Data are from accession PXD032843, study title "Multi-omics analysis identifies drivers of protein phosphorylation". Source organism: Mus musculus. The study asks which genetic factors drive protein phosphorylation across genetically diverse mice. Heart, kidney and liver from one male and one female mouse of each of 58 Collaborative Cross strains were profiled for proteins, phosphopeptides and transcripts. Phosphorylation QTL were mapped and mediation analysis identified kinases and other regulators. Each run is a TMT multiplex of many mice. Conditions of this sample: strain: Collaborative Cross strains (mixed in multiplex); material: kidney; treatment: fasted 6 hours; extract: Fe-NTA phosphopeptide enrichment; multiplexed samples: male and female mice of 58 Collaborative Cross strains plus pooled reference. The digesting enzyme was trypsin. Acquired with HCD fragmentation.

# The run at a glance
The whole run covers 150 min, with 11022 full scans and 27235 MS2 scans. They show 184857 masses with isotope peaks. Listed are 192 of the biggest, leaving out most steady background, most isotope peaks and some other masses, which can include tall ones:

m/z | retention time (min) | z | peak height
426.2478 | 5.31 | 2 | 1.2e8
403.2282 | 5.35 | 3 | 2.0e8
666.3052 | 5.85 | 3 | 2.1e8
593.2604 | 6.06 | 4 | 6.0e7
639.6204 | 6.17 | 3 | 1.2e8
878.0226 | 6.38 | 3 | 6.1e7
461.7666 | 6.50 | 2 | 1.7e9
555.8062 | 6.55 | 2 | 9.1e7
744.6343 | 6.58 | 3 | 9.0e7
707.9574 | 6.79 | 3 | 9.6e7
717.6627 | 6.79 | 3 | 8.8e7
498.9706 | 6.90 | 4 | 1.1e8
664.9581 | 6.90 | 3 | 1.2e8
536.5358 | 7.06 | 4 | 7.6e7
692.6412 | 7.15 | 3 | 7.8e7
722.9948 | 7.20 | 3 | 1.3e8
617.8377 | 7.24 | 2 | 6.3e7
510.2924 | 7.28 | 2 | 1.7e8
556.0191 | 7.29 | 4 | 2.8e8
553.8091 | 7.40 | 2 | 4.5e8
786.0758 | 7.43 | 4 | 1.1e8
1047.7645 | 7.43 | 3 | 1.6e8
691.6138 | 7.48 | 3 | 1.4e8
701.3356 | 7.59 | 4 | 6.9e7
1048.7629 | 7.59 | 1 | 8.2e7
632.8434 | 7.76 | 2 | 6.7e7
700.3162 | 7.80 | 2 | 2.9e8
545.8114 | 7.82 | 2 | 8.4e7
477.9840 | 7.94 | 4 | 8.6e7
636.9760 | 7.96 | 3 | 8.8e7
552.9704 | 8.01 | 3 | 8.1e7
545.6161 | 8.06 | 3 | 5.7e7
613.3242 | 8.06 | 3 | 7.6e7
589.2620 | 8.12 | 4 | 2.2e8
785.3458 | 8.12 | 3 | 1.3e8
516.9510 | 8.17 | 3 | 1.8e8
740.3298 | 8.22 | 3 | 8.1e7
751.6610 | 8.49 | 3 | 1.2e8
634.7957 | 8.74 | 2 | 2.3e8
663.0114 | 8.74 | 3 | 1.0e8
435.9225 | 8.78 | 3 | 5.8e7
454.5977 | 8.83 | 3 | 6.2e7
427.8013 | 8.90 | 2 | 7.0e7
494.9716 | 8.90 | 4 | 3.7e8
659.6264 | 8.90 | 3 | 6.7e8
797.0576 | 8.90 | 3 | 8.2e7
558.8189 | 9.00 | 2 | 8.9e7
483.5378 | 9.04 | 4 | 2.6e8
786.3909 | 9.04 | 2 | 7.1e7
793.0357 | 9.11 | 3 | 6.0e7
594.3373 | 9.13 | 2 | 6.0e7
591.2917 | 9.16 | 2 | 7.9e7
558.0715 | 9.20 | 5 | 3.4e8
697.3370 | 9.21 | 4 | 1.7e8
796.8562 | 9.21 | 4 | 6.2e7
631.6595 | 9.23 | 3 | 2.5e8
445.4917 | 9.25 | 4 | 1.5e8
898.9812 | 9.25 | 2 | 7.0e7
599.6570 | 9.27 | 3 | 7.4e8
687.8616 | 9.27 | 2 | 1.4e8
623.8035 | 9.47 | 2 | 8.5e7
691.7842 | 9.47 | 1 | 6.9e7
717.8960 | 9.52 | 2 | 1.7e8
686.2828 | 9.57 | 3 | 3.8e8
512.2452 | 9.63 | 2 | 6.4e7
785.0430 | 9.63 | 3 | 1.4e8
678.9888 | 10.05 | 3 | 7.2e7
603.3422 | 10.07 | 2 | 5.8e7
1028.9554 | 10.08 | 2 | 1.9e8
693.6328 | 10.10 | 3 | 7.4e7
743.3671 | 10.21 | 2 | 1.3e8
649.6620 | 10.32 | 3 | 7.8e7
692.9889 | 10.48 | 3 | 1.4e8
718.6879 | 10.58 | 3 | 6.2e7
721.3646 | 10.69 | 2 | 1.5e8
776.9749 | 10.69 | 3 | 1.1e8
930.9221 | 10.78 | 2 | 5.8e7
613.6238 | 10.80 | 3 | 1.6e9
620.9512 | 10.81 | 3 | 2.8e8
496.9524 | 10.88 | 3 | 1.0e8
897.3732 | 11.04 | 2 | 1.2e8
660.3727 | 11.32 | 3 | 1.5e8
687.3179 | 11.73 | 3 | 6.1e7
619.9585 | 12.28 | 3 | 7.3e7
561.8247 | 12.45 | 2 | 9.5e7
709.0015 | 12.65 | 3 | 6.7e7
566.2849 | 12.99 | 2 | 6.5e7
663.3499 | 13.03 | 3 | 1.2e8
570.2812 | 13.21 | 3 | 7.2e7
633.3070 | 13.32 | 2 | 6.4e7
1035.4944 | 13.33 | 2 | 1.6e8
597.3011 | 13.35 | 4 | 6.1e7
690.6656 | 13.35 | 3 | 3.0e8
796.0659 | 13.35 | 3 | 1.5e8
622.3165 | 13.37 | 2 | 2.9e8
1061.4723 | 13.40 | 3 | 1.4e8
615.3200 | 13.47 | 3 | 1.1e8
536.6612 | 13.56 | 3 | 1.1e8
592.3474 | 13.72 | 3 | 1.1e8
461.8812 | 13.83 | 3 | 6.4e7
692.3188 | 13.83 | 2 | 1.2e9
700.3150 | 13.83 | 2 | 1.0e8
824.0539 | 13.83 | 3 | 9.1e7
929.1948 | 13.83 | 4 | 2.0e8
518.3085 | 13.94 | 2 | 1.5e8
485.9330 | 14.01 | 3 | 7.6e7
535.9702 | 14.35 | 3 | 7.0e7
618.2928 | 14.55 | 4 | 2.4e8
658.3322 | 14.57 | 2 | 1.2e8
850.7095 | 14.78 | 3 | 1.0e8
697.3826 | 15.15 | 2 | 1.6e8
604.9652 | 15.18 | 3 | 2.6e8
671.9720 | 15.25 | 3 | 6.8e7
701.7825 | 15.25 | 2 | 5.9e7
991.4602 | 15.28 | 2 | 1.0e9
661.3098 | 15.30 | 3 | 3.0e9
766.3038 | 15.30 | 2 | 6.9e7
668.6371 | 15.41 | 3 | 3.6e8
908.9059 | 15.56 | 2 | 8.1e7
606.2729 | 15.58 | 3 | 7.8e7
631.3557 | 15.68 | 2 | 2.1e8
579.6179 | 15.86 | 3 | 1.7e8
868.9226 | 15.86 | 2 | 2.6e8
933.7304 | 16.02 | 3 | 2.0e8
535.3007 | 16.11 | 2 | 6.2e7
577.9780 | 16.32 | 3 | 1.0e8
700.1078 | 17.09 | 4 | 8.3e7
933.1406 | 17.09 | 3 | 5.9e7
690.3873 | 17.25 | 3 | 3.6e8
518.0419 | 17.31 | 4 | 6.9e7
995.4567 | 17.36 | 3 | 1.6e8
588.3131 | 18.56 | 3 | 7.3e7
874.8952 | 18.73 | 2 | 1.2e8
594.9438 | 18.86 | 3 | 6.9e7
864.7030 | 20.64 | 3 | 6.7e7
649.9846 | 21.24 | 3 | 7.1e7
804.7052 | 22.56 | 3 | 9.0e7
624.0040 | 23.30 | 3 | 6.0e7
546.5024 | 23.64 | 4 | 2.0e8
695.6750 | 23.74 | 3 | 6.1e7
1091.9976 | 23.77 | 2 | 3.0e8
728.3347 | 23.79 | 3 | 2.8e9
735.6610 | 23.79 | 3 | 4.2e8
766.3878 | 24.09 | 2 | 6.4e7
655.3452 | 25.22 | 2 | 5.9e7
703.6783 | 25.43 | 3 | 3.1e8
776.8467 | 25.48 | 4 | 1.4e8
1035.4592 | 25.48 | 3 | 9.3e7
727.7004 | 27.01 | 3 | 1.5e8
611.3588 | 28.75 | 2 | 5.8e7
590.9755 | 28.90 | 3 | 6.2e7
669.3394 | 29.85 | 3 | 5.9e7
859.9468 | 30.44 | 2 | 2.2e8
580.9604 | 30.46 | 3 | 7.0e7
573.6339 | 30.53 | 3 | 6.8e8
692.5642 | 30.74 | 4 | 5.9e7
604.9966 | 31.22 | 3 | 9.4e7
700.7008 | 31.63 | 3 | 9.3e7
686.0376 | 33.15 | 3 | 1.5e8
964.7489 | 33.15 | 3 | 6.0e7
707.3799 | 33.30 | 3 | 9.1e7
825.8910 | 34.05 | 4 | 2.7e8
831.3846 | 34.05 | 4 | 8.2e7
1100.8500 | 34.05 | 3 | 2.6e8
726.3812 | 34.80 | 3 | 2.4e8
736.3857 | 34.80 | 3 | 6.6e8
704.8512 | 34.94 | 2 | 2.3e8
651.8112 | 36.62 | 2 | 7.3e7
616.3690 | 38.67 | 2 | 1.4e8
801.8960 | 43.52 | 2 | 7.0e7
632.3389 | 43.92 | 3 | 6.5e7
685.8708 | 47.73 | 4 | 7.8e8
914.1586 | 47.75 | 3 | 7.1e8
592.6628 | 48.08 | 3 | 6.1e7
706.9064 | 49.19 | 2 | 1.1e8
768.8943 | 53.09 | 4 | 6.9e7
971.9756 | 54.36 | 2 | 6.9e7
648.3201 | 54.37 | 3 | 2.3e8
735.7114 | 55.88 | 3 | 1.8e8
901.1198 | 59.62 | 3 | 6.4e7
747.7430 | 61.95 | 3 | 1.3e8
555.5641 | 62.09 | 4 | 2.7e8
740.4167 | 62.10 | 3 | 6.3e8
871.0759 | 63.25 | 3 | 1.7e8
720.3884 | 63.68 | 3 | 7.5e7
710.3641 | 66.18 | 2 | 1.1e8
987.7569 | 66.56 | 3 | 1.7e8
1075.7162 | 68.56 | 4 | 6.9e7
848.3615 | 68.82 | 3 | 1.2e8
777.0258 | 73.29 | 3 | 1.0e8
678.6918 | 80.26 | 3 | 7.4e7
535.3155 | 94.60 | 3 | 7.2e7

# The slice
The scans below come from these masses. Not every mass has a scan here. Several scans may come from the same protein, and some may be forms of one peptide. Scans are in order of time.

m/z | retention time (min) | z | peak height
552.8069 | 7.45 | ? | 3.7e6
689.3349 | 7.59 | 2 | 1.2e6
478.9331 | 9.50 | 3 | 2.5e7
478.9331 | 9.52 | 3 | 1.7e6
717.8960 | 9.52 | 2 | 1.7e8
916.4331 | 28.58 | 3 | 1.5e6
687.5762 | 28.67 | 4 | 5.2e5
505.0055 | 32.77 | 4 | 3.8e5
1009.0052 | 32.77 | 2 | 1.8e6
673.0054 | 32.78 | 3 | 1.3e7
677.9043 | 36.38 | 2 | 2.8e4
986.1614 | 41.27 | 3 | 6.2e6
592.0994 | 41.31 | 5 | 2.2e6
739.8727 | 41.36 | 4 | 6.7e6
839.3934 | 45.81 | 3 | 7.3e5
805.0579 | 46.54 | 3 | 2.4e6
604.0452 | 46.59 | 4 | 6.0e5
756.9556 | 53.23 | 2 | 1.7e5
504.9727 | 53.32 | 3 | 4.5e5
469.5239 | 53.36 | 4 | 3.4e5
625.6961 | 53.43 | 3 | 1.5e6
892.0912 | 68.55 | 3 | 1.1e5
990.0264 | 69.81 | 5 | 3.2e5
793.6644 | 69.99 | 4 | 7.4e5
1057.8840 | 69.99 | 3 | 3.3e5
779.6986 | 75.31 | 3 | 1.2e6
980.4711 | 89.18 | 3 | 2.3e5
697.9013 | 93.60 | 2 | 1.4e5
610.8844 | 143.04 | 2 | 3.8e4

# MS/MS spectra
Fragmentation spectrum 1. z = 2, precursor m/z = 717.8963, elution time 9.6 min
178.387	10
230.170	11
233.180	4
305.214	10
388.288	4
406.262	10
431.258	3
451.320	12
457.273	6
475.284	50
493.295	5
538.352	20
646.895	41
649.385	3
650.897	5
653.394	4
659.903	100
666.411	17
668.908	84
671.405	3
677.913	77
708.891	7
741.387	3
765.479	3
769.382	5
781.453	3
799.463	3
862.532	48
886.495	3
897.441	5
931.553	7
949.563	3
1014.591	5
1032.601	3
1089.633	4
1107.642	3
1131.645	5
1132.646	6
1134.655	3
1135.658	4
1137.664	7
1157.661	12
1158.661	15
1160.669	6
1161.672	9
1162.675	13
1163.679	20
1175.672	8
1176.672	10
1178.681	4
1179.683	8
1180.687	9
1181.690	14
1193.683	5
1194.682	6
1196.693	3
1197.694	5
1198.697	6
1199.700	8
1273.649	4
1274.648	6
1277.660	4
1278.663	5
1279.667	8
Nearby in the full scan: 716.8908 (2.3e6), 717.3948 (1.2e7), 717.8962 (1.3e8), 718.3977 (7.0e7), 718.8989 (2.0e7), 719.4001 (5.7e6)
ID: (+304.21)-TS(+79.97)PVQSK(+304.21)
Probability correct: 0.99
From: Growth arrest-specific protein 2 (Gas2, P11862)
Matched peaks: 668.908 = precursor-H3PO4^2, 475.284 = b2-H3PO4, 862.532 = y5, 538.352 = y2, 666.411 = y3, 451.320 = y1, 406.262 = b1, 305.214 = intact tag, 708.891 = precursor-H2O^2, 931.553 = y6-H3PO4, 769.382 = b4, 897.441 = b5, 649.385 = y3-NH3, 671.405 = b4-H3PO4, 741.387 = a4, 886.495 = b6-H3PO4, 765.479 = y4, 799.463 = b5-H3PO4

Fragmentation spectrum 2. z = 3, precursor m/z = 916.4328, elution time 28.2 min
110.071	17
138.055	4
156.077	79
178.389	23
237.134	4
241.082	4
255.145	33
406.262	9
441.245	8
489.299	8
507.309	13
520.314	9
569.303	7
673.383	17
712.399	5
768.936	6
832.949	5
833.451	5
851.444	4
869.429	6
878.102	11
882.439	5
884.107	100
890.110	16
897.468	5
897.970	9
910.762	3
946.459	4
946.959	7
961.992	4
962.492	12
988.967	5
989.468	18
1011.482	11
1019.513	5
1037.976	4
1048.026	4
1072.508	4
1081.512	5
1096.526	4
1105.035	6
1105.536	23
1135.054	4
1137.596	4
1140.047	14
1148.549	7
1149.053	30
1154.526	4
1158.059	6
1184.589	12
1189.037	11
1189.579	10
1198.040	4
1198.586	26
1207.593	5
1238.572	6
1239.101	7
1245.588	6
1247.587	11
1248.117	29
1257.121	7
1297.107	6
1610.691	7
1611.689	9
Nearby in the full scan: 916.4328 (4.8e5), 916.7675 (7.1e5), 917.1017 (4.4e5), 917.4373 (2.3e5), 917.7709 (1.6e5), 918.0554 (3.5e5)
ID: (+304.21)-TTPS(+79.97)PLRPPASGSEEENGDSVVH
Probability correct: 0.98
From: LRAT domain containing 1 (Lratd2, D3YXJ5)
Matched peaks: 156.077 = y1, 255.145 = y2, 110.071 = immonium H, 673.383 = b4-H3PO4, 507.309 = b2, 1189.037 = b20-NH3^2, 520.314 = b7-H3PO4^2, 406.262 = b1, 1611.689 = y16 iso1, 897.970 = b15-H3PO4^2 iso1, 489.299 = b2-H2O, 441.245 = y4, 1148.549 = b20-H3PO4^2, 569.303 = b7^2, 946.959 = b15^2 iso1, 1610.691 = y16, 1105.035 = b19-H3PO4^2, 1238.572 = b21-NH3^2, 833.451 = b14-H3PO4^2 iso1, 832.949 = b14-H3PO4^2, 988.967 = y19^2, 897.468 = b15-H3PO4^2, 961.992 = b16-H3PO4^2, 237.134 = y2-H2O, 1137.596 = b7, 946.459 = b15^2, 910.762 = precursor-NH3^3

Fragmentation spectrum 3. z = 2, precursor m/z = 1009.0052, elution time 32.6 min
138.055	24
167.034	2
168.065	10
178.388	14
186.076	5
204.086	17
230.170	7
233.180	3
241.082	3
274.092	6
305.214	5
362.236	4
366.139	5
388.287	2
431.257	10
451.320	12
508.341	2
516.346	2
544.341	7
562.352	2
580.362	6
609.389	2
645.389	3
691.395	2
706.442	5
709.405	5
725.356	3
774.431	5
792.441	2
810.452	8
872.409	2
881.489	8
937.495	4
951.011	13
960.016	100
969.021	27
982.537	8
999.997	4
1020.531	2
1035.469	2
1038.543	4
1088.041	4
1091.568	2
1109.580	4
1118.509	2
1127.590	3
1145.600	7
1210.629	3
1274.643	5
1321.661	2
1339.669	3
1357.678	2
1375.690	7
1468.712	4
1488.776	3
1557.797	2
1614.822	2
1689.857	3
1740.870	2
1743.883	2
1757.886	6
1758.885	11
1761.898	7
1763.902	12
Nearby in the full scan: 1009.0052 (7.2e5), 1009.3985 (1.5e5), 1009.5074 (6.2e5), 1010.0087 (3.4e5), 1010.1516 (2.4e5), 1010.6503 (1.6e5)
ID: (+304.21)-GS(+79.97)ITEYTATEEK(+304.21)
Probability correct: 0.99
From: BCL2/adenovirus E1B 19 kDa protein-interacting protein 2 (Bnip2, O54940)
Matched peaks: 960.016 = precursor-H3PO4^2, 451.320 = y1, 431.257 = b2-H3PO4, 982.537 = y6, 881.489 = y5, 810.452 = y4, 1375.690 = y9, 544.341 = b3-H3PO4, 1145.600 = y7, 580.362 = y2, 305.214 = intact tag, 1274.643 = y8, 774.431 = b5-H3PO4, 709.405 = y3, 1038.543 = b7-H3PO4, 1468.712 = b11-H3PO4, 999.997 = precursor-H2O^2, 362.236 = b1, 1109.580 = b8-H3PO4, 937.495 = b6-H3PO4, 1488.776 = y10, 1339.669 = b10-H3PO4, 645.389 = b4-H3PO4, 1210.629 = b9-H3PO4, 725.356 = b4-H2O, 1127.590 = y7-H2O, 792.441 = y4-H2O, 1357.678 = y9-H2O, 1118.509 = b7-H2O, 1557.797 = y11-H3PO4, 691.395 = y3-H2O, 872.409 = b5, 1035.469 = b6, 562.352 = y2-H2O

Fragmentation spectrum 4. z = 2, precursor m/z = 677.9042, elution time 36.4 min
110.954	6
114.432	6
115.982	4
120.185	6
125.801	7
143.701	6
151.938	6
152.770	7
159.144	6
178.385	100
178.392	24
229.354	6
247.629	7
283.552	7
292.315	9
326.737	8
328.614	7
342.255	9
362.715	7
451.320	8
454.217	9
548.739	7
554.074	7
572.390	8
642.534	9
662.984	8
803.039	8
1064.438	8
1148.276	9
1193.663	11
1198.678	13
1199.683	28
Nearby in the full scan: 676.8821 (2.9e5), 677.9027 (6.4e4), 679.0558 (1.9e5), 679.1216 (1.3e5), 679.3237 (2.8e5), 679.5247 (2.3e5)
ID: unidentified

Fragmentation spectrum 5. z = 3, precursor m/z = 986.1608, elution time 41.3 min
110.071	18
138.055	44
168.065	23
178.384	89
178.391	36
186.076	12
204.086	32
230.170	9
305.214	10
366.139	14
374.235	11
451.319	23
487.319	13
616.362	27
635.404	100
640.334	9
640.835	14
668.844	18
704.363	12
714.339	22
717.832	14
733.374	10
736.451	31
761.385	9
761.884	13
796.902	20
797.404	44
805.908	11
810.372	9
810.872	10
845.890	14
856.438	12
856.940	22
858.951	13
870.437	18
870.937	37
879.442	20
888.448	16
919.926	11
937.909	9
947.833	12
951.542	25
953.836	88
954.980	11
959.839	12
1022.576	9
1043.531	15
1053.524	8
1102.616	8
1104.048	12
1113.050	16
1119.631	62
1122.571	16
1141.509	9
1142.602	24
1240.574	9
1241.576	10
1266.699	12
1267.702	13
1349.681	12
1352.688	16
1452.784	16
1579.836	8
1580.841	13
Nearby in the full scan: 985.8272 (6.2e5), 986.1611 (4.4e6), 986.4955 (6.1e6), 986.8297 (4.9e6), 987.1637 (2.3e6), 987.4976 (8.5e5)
ID: (+304.21)-S(+79.97)LEPSENVHGAGGAFPASQTPSK(+304.21)
Probability correct: 0.99
From: Proto-oncogene tyrosine-protein kinase Src (Src, P05480)
Matched peaks: 635.404 = y3, 1119.631 = y8, 870.937 = b15-H3PO4^2 iso1, 736.451 = y4, 616.362 = b3-H3PO4, 951.542 = y6, 1142.602 = b8-H3PO4, 451.319 = y1, 714.339 = b3, 796.902 = b14-H3PO4^2, 668.844 = b10-H3PO4^2, 870.437 = b15-H3PO4^2, 110.071 = immonium H, 1043.531 = b7-H3PO4, 640.835 = b9-H3PO4^2 iso1, 845.890 = b14^2, 717.832 = b10^2, 487.319 = b2-H3PO4, 761.884 = b13-H3PO4^2 iso1, 1267.702 = y9 iso1, 858.951 = y15^2, 1580.841 = y14 iso1, 1266.699 = y9, 704.363 = b11-H3PO4^2, 305.214 = intact tag, 810.872 = b13^2 iso1, 1241.576 = b8 iso1, 1022.576 = y7, 1141.509 = b7, 640.334 = b9-H3PO4^2, 810.372 = b13^2, 761.385 = b13-H3PO4^2, 1240.574 = b8, 1579.836 = y14

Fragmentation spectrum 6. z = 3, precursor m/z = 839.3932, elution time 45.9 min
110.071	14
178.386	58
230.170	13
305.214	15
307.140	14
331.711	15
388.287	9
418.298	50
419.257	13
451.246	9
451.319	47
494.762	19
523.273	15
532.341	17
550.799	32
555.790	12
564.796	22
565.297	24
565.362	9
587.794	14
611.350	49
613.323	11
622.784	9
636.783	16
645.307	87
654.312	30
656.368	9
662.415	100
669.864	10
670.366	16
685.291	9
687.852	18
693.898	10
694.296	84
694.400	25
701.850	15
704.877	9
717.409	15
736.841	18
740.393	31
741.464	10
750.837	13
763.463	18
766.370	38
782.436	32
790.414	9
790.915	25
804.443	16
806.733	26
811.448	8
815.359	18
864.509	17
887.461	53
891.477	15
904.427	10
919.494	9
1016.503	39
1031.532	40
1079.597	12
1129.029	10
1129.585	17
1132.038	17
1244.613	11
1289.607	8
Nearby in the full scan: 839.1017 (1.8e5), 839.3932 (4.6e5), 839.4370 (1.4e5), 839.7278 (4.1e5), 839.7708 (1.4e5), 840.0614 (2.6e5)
ID: (+304.21)-NIYSHS(+79.97)GEDIEFEC(+57.02)K(+304.21)
Probability correct: 0.80
Close rivals: (+304.21)-NIYS(+79.97)HSGEDIEFEC(+57.02)K(+304.21) (confidence 0.15)
From: Complement factor H-related protein C (Cfhr4, Q0KHD3)
Matched peaks for the leading candidate: 645.307 = b9-H3PO4^2, 694.296 = b9^2, 887.461 = y4, 611.350 = y2, 451.319 = y1, 1016.503 = y5, 766.370 = b11-H3PO4^2, 782.436 = b4, 740.393 = y3, 806.733 = precursor-H3PO4^3, 565.297 = y6^2, 494.762 = b6-H3PO4^2, 815.359 = b11^2, 1129.585 = y6, 532.341 = b2, 636.783 = b8^2, 523.273 = b7-H3PO4^2, 305.214 = intact tag, 701.850 = b10-H3PO4^2, 587.794 = b8-H3PO4^2, 110.071 = immonium H, 750.837 = b10^2, 419.257 = b1, 1244.613 = y7, 904.427 = b13-H3PO4^2, 451.246 = b5-H2O^2, 919.494 = b5, 685.291 = b9-H2O^2, 1289.607 = b9-H3PO4

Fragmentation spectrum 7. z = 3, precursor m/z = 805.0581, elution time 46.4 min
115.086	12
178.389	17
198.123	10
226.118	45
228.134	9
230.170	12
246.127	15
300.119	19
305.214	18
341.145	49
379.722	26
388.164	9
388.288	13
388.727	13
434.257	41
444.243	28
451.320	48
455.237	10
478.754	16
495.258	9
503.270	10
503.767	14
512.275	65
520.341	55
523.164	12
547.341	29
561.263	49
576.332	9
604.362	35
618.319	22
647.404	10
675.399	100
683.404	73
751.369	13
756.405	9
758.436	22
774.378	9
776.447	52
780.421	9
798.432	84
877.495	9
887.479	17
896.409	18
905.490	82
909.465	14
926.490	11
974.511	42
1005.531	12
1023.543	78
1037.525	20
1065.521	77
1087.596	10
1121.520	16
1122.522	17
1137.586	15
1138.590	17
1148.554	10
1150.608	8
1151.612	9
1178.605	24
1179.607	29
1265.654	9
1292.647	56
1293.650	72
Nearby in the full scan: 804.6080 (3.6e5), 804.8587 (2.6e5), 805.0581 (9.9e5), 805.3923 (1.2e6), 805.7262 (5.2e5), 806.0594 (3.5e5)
ID: (+304.21)-ELGATEC(+57.02)INPQDYS(+79.97)K(+304.21)
Probability correct: 0.99
From: Alcohol dehydrogenase 1 (Adh1, P00329)
Matched peaks: 675.399 = b4, 798.432 = y4-H3PO4, 905.490 = b6, 1023.543 = y6-H3PO4, 1065.521 = b7, 683.404 = y3-H3PO4, 1293.650 = b9 iso1, 512.275 = y6-H3PO4^2, 1292.647 = b9, 520.341 = y2-H3PO4, 776.447 = b5, 561.263 = y6^2, 341.145 = internal PQD, 451.320 = y1, 226.118 = internal PQ, 434.257 = b1, 604.362 = b3, 547.341 = b2, 1179.607 = b8 iso1, 1178.605 = b8, 618.319 = y2, 758.436 = b5-H2O, 1037.525 = a7, 896.409 = y4, 305.214 = intact tag, 1138.590 = y7-H3PO4 iso1, 887.479 = b6-H2O, 1122.522 = y6 iso1, 1121.520 = y6, 1137.586 = y7-H3PO4, 926.490 = y5-H3PO4, 198.123 = internal PQ-CO, 647.404 = a4, 388.164 = internal C(+57.02)IN, 228.134 = internal IN, 1151.612 = a8 iso1, 877.495 = a6, 1150.608 = a8

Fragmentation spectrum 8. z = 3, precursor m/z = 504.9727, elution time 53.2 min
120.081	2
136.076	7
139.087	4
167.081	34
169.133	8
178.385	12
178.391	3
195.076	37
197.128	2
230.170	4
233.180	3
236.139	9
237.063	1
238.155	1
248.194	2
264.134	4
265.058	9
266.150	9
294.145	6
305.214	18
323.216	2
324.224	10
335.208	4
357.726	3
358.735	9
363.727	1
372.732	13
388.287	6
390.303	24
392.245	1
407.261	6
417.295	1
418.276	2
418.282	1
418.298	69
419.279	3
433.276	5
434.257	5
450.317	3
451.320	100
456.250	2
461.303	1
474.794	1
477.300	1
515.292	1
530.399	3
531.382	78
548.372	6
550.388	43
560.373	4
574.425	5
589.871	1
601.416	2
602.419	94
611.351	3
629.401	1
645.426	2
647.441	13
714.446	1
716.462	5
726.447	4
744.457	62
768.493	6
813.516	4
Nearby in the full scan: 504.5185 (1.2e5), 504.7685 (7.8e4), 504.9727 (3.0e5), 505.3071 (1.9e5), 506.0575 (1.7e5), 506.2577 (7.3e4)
ID: (+304.21)-IIAPS(+79.97)PVK(+304.21)
Probability correct: 0.99
From: Band 4.1-like protein 4A (Epb41l4a, P52963)
Matched peaks: 451.320 = y1, 602.419 = b3, 531.382 = b2, 418.298 = b1, 550.388 = y2, 390.303 = a1, 305.214 = intact tag, 647.441 = y3, 324.224 = y3^2, 265.058 = internal PS(+79.97), 358.735 = y4-H3PO4^2, 169.133 = internal PV-CO, 407.261 = y5-H3PO4^2, 768.493 = b5-H3PO4, 574.425 = a3, 716.462 = y4-H3PO4, 813.516 = y5-H3PO4, 456.250 = y5^2, 197.128 = internal PV, 237.063 = internal PS(+79.97)-CO

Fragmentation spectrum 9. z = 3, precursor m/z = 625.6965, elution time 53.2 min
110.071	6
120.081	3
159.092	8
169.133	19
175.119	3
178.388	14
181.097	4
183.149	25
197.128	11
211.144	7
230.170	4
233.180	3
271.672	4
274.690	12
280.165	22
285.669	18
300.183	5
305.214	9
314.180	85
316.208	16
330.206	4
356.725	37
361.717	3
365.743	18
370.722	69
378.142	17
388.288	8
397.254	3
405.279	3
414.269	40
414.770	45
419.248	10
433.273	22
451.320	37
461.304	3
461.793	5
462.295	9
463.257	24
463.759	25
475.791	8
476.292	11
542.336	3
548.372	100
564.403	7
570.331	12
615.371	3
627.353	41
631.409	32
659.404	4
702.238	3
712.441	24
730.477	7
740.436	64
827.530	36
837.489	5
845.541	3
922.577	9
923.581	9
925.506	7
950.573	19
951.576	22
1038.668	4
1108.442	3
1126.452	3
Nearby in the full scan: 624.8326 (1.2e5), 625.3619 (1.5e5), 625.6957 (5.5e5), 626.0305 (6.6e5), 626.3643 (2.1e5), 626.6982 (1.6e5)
ID: (+304.21)-QHGIPIPVT(+79.97)PK(+304.21)
Probability correct: 0.99
From: Argininosuccinate synthase (Ass1, P16460)
Matched peaks: 548.372 = y2, 314.180 = b3^2, 370.722 = b4^2, 740.436 = b4, 627.353 = b3, 414.269 = y5-H3PO4^2, 451.320 = y1, 827.530 = y5-H3PO4, 631.409 = y3-H3PO4, 463.759 = y5^2 iso1, 183.149 = internal IP-CO, 712.441 = a4, 463.257 = y5^2, 951.576 = b6 iso1, 433.273 = b1, 950.573 = b6, 169.133 = internal PV-CO, 285.669 = b2^2, 365.743 = y4-H3PO4^2, 378.142 = internal PVT(+79.97), 316.208 = y3-H3PO4^2, 274.690 = y2^2, 570.331 = b2, 197.128 = internal PV, 419.248 = b5^2, 305.214 = intact tag, 923.581 = a6 iso1, 922.577 = a6, 475.791 = b6^2, 730.477 = y4-H3PO4, 211.144 = internal IP, 925.506 = y5, 110.071 = immonium H, 837.489 = b5, 361.717 = b4-H2O^2, 405.279 = a1, 615.371 = b9-H3PO4^2, 542.336 = a2

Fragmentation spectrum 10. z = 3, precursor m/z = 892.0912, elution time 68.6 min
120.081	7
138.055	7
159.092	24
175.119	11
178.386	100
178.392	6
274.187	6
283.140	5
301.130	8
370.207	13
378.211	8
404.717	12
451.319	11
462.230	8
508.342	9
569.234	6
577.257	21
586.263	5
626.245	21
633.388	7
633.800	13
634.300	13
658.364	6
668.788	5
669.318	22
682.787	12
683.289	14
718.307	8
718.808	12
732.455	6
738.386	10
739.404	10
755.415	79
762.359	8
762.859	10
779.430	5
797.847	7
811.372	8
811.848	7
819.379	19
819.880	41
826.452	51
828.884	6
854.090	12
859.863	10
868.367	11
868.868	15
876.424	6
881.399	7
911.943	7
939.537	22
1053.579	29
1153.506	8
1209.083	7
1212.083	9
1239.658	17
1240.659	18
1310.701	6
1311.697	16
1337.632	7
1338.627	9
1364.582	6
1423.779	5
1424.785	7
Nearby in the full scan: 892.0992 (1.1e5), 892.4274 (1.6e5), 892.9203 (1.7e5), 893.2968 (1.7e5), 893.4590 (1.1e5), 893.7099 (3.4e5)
ID: (+304.21)-RYDS(+79.97)DDDLAWNIAPQGLQGR
Probability correct: 0.99
From: Integral membrane protein GPR137B (Q8C7F6)
Matched peaks: 755.415 = y7, 826.452 = y8, 1053.579 = y10, 159.092 = immonium W, 669.318 = b9-H3PO4^2, 939.537 = y9, 626.245 = b7^2, 577.257 = b7-H3PO4^2, 819.379 = b11-H3PO4^2, 1240.659 = y11 iso1, 1239.658 = y11, 868.868 = b11^2 iso1, 683.289 = b8^2 iso1, 634.300 = b8-H3PO4^2 iso1, 370.207 = b3^2, 633.800 = b8-H3PO4^2, 404.717 = b4-H3PO4^2, 718.808 = b9^2 iso1, 682.787 = b8^2, 175.119 = y1, 868.367 = b11^2, 739.404 = b3, 762.859 = b10-H3PO4^2 iso1, 738.386 = y7-NH3, 1338.627 = b9-H3PO4 iso1, 1153.506 = b7-H3PO4, 462.230 = b5-H3PO4^2, 718.307 = b9^2, 762.359 = b10-H3PO4^2, 301.130 = internal WN, 378.211 = y7^2, 1424.785 = y13 iso1, 1337.632 = b9-H3PO4, 1310.701 = y12, 876.424 = y16-NH3^2, 658.364 = y6, 283.140 = internal PQG, 1423.779 = y13

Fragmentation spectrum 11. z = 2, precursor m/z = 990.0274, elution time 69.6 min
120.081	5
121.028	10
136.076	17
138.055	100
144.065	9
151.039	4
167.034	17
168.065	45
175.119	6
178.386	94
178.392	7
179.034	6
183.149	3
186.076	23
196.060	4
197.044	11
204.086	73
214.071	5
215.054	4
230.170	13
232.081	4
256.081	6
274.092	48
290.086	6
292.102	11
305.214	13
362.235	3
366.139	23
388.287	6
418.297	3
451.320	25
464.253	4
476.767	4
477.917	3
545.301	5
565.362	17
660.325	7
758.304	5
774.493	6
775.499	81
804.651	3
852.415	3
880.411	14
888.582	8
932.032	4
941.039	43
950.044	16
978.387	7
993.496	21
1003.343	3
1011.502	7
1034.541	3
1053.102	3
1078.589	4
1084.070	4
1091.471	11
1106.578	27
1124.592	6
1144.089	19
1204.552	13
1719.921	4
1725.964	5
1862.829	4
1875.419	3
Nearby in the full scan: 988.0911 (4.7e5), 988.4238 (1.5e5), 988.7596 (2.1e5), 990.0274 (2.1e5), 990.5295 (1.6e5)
ID: (+304.21)-GNS(+79.97)DGYIIPINK(+304.21)
Probability correct: 0.99
From: Adhesion G protein-coupled receptor L2 (Adgrl2, Q8JZZ7)
Matched peaks: 775.499 = y4, 941.039 = precursor-H3PO4^2, 1106.578 = b8-H3PO4, 451.320 = y1, 993.496 = b7-H3PO4, 565.362 = y2, 136.076 = immonium Y, 880.411 = b6-H3PO4, 1204.552 = b8, 305.214 = intact tag, 1091.471 = b7, 888.582 = y5, 978.387 = b6, 660.325 = b4-H3PO4, 545.301 = b3-H3PO4, 758.304 = b4, 362.235 = b1

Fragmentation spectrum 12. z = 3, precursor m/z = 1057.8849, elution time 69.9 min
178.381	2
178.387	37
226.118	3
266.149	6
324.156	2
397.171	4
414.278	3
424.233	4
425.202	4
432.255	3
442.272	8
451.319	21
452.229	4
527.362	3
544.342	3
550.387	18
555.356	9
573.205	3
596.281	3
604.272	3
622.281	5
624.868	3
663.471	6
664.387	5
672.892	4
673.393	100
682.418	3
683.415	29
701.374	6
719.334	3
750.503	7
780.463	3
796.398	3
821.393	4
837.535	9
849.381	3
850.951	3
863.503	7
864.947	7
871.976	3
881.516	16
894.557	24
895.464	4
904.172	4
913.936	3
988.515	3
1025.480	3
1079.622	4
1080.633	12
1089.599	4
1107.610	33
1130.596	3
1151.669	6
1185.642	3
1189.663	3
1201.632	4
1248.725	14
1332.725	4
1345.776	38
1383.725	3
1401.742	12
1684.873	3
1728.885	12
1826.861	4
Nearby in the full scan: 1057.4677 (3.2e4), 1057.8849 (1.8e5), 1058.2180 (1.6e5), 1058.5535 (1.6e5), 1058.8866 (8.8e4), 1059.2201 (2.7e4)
ID: (+304.21)-HLQPTPEPQS(+79.97)PTEPPAWGSSIVK(+304.21)
Probability correct: 0.99
From: DENN domain-containing protein 4C (Dennd4c, A6H8H2)
Matched peaks: 673.393 = y10^2, 1345.776 = y10, 1107.610 = b7, 683.415 = b3, 894.557 = y6, 451.319 = y1, 550.387 = y2, 881.516 = b5, 1248.725 = y9, 1080.633 = y7, 1401.742 = b10-H3PO4, 1728.885 = b13-H3PO4, 555.356 = b2, 837.535 = y5, 442.272 = b1, 863.503 = b5-H2O, 750.503 = y4, 864.947 = b13-H3PO4^2, 266.149 = internal PPA, 663.471 = y3, 701.374 = b10-H3PO4^2, 1151.669 = y8, 664.387 = y10-H2O^2, 1332.725 = b9, 1079.622 = a7, 452.229 = internal PPAW, 1089.599 = b7-H2O, 1826.861 = b13, 425.202 = internal PTPE, 624.868 = y9^2, 527.362 = a2, 414.278 = a1, 432.255 = b5-H2O^2, 226.118 = internal QP, 596.281 = internal PPAWGS, 913.936 = b13^2, 780.463 = b4, 324.156 = internal PEP

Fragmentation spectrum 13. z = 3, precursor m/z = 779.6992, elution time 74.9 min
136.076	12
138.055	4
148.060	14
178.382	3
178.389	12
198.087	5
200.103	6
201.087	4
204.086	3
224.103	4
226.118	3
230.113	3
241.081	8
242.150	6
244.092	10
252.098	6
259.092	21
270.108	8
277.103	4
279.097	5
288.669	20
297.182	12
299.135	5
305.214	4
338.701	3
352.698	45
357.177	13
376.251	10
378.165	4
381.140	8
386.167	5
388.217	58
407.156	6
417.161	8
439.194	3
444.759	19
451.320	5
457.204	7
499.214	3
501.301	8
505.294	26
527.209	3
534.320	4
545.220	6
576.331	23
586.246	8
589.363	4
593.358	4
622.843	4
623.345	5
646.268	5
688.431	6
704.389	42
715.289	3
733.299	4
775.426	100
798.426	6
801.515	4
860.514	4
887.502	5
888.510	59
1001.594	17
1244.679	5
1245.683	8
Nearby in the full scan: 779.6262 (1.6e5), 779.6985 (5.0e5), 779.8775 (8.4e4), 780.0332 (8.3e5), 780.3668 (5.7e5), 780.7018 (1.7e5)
ID: (+304.21)-AEAQALLQDYVSTQS(+79.97)AEE
Probability correct: 0.70
Close rivals: (+304.21)-AEAQALLQDYVS(+79.97)TQSAEE (confidence 0.10); (+304.21)-AEAQALLQDYVST(+79.97)QSAEE (confidence 0.10); (+304.21)-AEAQALLQDY(+79.97)VSTQSAEE (confidence 0.05)
From: Alanyl-tRNA editing protein Aarsd1 (Aarsd1, Q3THG9)
Matched peaks for the leading candidate: 775.426 = b5, 888.510 = b6, 704.389 = b4, 505.294 = b2, 576.331 = b3, 259.092 = y2-H2O, 1001.594 = b7, 148.060 = y1, 357.177 = internal LQD, 136.076 = immonium Y, 244.092 = internal QD, 376.251 = b1, 417.161 = y4-H3PO4, 407.156 = internal QDY, 242.150 = internal LQ, 545.220 = y5-H3PO4, 200.103 = internal AQ, 1244.679 = b9, 279.097 = internal DY, 646.268 = y6-H3PO4, 201.087 = internal EA, 733.299 = y7-H3PO4, 860.514 = a6, 378.165 = internal DYV, 277.103 = y2, 305.214 = intact tag, 230.113 = internal TQ

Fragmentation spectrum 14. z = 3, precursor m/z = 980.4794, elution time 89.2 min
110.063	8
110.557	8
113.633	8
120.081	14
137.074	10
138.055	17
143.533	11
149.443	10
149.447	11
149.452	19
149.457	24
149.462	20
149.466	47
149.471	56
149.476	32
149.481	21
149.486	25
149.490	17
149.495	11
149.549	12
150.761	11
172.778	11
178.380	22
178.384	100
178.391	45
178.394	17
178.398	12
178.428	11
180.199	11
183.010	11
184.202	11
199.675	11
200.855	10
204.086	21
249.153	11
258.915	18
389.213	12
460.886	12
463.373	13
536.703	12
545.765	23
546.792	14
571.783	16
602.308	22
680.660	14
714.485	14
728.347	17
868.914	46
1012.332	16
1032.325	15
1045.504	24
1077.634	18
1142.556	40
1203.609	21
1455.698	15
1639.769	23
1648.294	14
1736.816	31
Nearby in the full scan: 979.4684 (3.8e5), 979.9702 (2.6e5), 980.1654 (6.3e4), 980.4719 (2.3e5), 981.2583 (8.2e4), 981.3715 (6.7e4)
ID: (+304.21)-SRS(+79.97)DLFLPPSPESPPSWGDNLTR
Probability correct: 0.55
Close rivals: (+304.21)-S(+79.97)RSDLFLPPSPESPPSWGDNLTR (confidence 0.35)
From: Dual specificity testis-specific protein kinase 1 (Tesk1, O70146)
Matched peaks for the leading candidate: 868.914 = y16^2, 1142.556 = y10, 1736.816 = y16, 1045.504 = y9, 1639.769 = y15, 545.765 = b6^2, 602.308 = b7^2, 1203.609 = b7, 728.347 = y13^2, 571.783 = y10^2, 1455.698 = y13, 120.081 = immonium F

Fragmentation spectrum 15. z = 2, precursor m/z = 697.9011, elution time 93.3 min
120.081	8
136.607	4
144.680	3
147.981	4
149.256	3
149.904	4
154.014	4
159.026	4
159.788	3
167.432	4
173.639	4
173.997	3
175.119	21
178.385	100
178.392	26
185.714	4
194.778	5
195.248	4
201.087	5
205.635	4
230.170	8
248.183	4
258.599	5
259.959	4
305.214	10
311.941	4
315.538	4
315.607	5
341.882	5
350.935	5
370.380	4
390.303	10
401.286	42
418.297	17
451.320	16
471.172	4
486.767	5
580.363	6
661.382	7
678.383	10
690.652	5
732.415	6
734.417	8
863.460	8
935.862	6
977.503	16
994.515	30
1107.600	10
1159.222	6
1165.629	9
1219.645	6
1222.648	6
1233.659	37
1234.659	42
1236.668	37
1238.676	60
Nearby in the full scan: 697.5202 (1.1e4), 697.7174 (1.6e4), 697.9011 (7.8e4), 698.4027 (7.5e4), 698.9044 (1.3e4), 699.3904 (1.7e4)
ID: (+304.21)-INEAFDLLR
Probability correct: 0.95
From: Alcohol dehydrogenase 1 (Adh1, P00329)
Matched peaks: 401.286 = y3, 994.515 = b6, 175.119 = y1, 418.297 = b1, 977.503 = y8, 390.303 = a1, 305.214 = intact tag, 1107.600 = b7, 863.460 = y7, 734.417 = y6, 120.081 = immonium F, 661.382 = b3, 732.415 = b4

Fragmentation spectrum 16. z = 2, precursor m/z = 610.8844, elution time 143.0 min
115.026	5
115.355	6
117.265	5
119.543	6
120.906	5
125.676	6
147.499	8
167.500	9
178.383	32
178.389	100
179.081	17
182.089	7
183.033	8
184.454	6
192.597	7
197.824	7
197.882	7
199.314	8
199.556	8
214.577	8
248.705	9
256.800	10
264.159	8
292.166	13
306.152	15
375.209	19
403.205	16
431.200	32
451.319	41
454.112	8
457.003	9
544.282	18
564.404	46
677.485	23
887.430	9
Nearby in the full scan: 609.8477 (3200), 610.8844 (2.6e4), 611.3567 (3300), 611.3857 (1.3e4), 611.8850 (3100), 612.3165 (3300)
ID: (+42.01)-MTVLGILK(+304.21)
Probability correct: 0.75
From: PAT complex subunit Asterix (Wdr83os, Q3UI07), if the peptide is right
Matched peaks: 564.404 = y2, 451.319 = y1, 677.485 = y3, 544.282 = b5

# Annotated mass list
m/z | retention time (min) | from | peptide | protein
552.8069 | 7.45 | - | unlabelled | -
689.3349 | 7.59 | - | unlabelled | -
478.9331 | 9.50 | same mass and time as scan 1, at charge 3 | (+304.21)-TS(+79.97)PVQSK(+304.21) | Gas2
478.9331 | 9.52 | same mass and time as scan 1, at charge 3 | (+304.21)-TS(+79.97)PVQSK(+304.21) | Gas2
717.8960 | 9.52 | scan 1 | (+304.21)-TS(+79.97)PVQSK(+304.21) | Gas2
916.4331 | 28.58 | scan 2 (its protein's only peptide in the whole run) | (+304.21)-TTPS(+79.97)PLRPPASGSEEENGDSVVH | Lratd2 (rests on one peptide)
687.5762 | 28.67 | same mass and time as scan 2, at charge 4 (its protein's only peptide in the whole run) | (+304.21)-TTPS(+79.97)PLRPPASGSEEENGDSVVH | Lratd2 (rests on one peptide)
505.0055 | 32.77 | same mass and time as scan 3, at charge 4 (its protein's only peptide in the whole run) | (+304.21)-GS(+79.97)ITEYTATEEK(+304.21) | Bnip2 (rests on one peptide)
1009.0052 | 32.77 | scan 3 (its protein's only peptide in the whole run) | (+304.21)-GS(+79.97)ITEYTATEEK(+304.21) | Bnip2 (rests on one peptide)
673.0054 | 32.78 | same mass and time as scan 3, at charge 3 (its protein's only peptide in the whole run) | (+304.21)-GS(+79.97)ITEYTATEEK(+304.21) | Bnip2 (rests on one peptide)
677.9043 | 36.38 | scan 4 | unlabelled | -
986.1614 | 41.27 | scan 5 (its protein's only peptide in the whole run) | (+304.21)-S(+79.97)LEPSENVHGAGGAFPASQTPSK(+304.21) | Src (rests on one peptide)
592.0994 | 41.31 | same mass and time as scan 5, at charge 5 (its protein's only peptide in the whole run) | (+304.21)-S(+79.97)LEPSENVHGAGGAFPASQTPSK(+304.21) | Src (rests on one peptide)
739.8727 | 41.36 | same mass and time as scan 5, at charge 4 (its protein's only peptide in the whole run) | (+304.21)-S(+79.97)LEPSENVHGAGGAFPASQTPSK(+304.21) | Src (rests on one peptide)
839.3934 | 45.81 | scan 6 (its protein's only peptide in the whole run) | (+304.21)-NIYSHS(+79.97)GEDIEFEC(+57.02)K(+304.21) (site uncertain) | Cfhr4 (rests on one peptide)
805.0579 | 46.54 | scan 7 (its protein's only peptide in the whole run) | (+304.21)-ELGATEC(+57.02)INPQDYS(+79.97)K(+304.21) | Adh1 (rests on one peptide)
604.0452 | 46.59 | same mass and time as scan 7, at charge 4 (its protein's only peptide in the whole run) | (+304.21)-ELGATEC(+57.02)INPQDYS(+79.97)K(+304.21) | Adh1 (rests on one peptide)
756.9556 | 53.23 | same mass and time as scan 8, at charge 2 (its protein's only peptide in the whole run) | (+304.21)-IIAPS(+79.97)PVK(+304.21) | Epb41l4a (rests on one peptide)
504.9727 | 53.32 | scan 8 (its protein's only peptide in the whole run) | (+304.21)-IIAPS(+79.97)PVK(+304.21) | Epb41l4a (rests on one peptide)
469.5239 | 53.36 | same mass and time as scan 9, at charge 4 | (+304.21)-QHGIPIPVT(+79.97)PK(+304.21) | Ass1
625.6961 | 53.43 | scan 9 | (+304.21)-QHGIPIPVT(+79.97)PK(+304.21) | Ass1
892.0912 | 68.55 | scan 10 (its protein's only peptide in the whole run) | (+304.21)-RYDS(+79.97)DDDLAWNIAPQGLQGR | Integral membrane protein GPR137B (Q8C7F6) (rests on one peptide)
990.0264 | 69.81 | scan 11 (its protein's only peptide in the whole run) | (+304.21)-GNS(+79.97)DGYIIPINK(+304.21) | Adgrl2 (rests on one peptide)
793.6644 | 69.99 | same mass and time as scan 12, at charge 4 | (+304.21)-HLQPTPEPQS(+79.97)PTEPPAWGSSIVK(+304.21) | Dennd4c
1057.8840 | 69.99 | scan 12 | (+304.21)-HLQPTPEPQS(+79.97)PTEPPAWGSSIVK(+304.21) | Dennd4c
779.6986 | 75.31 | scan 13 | (+304.21)-AEAQALLQDYVSTQS(+79.97)AEE (site uncertain) | Aarsd1
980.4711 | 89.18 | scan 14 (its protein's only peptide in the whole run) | (+304.21)-SRS(+79.97)DLFLPPSPESPPSWGDNLTR (site uncertain) | Tesk1 (rests on one peptide)
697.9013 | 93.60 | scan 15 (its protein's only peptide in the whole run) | (+304.21)-INEAFDLLR | Adh1 (rests on one peptide)
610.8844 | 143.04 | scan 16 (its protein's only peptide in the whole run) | (+42.01)-MTVLGILK(+304.21) (uncertain) | Wdr83os, if the peptide is right (rests on one peptide)

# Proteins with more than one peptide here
- Scans 7 and 15: 2 peptides of Alcohol dehydrogenase 1 (Adh1, P00329). These scans cover residues 235-249 and 356-364 of its 375 residues.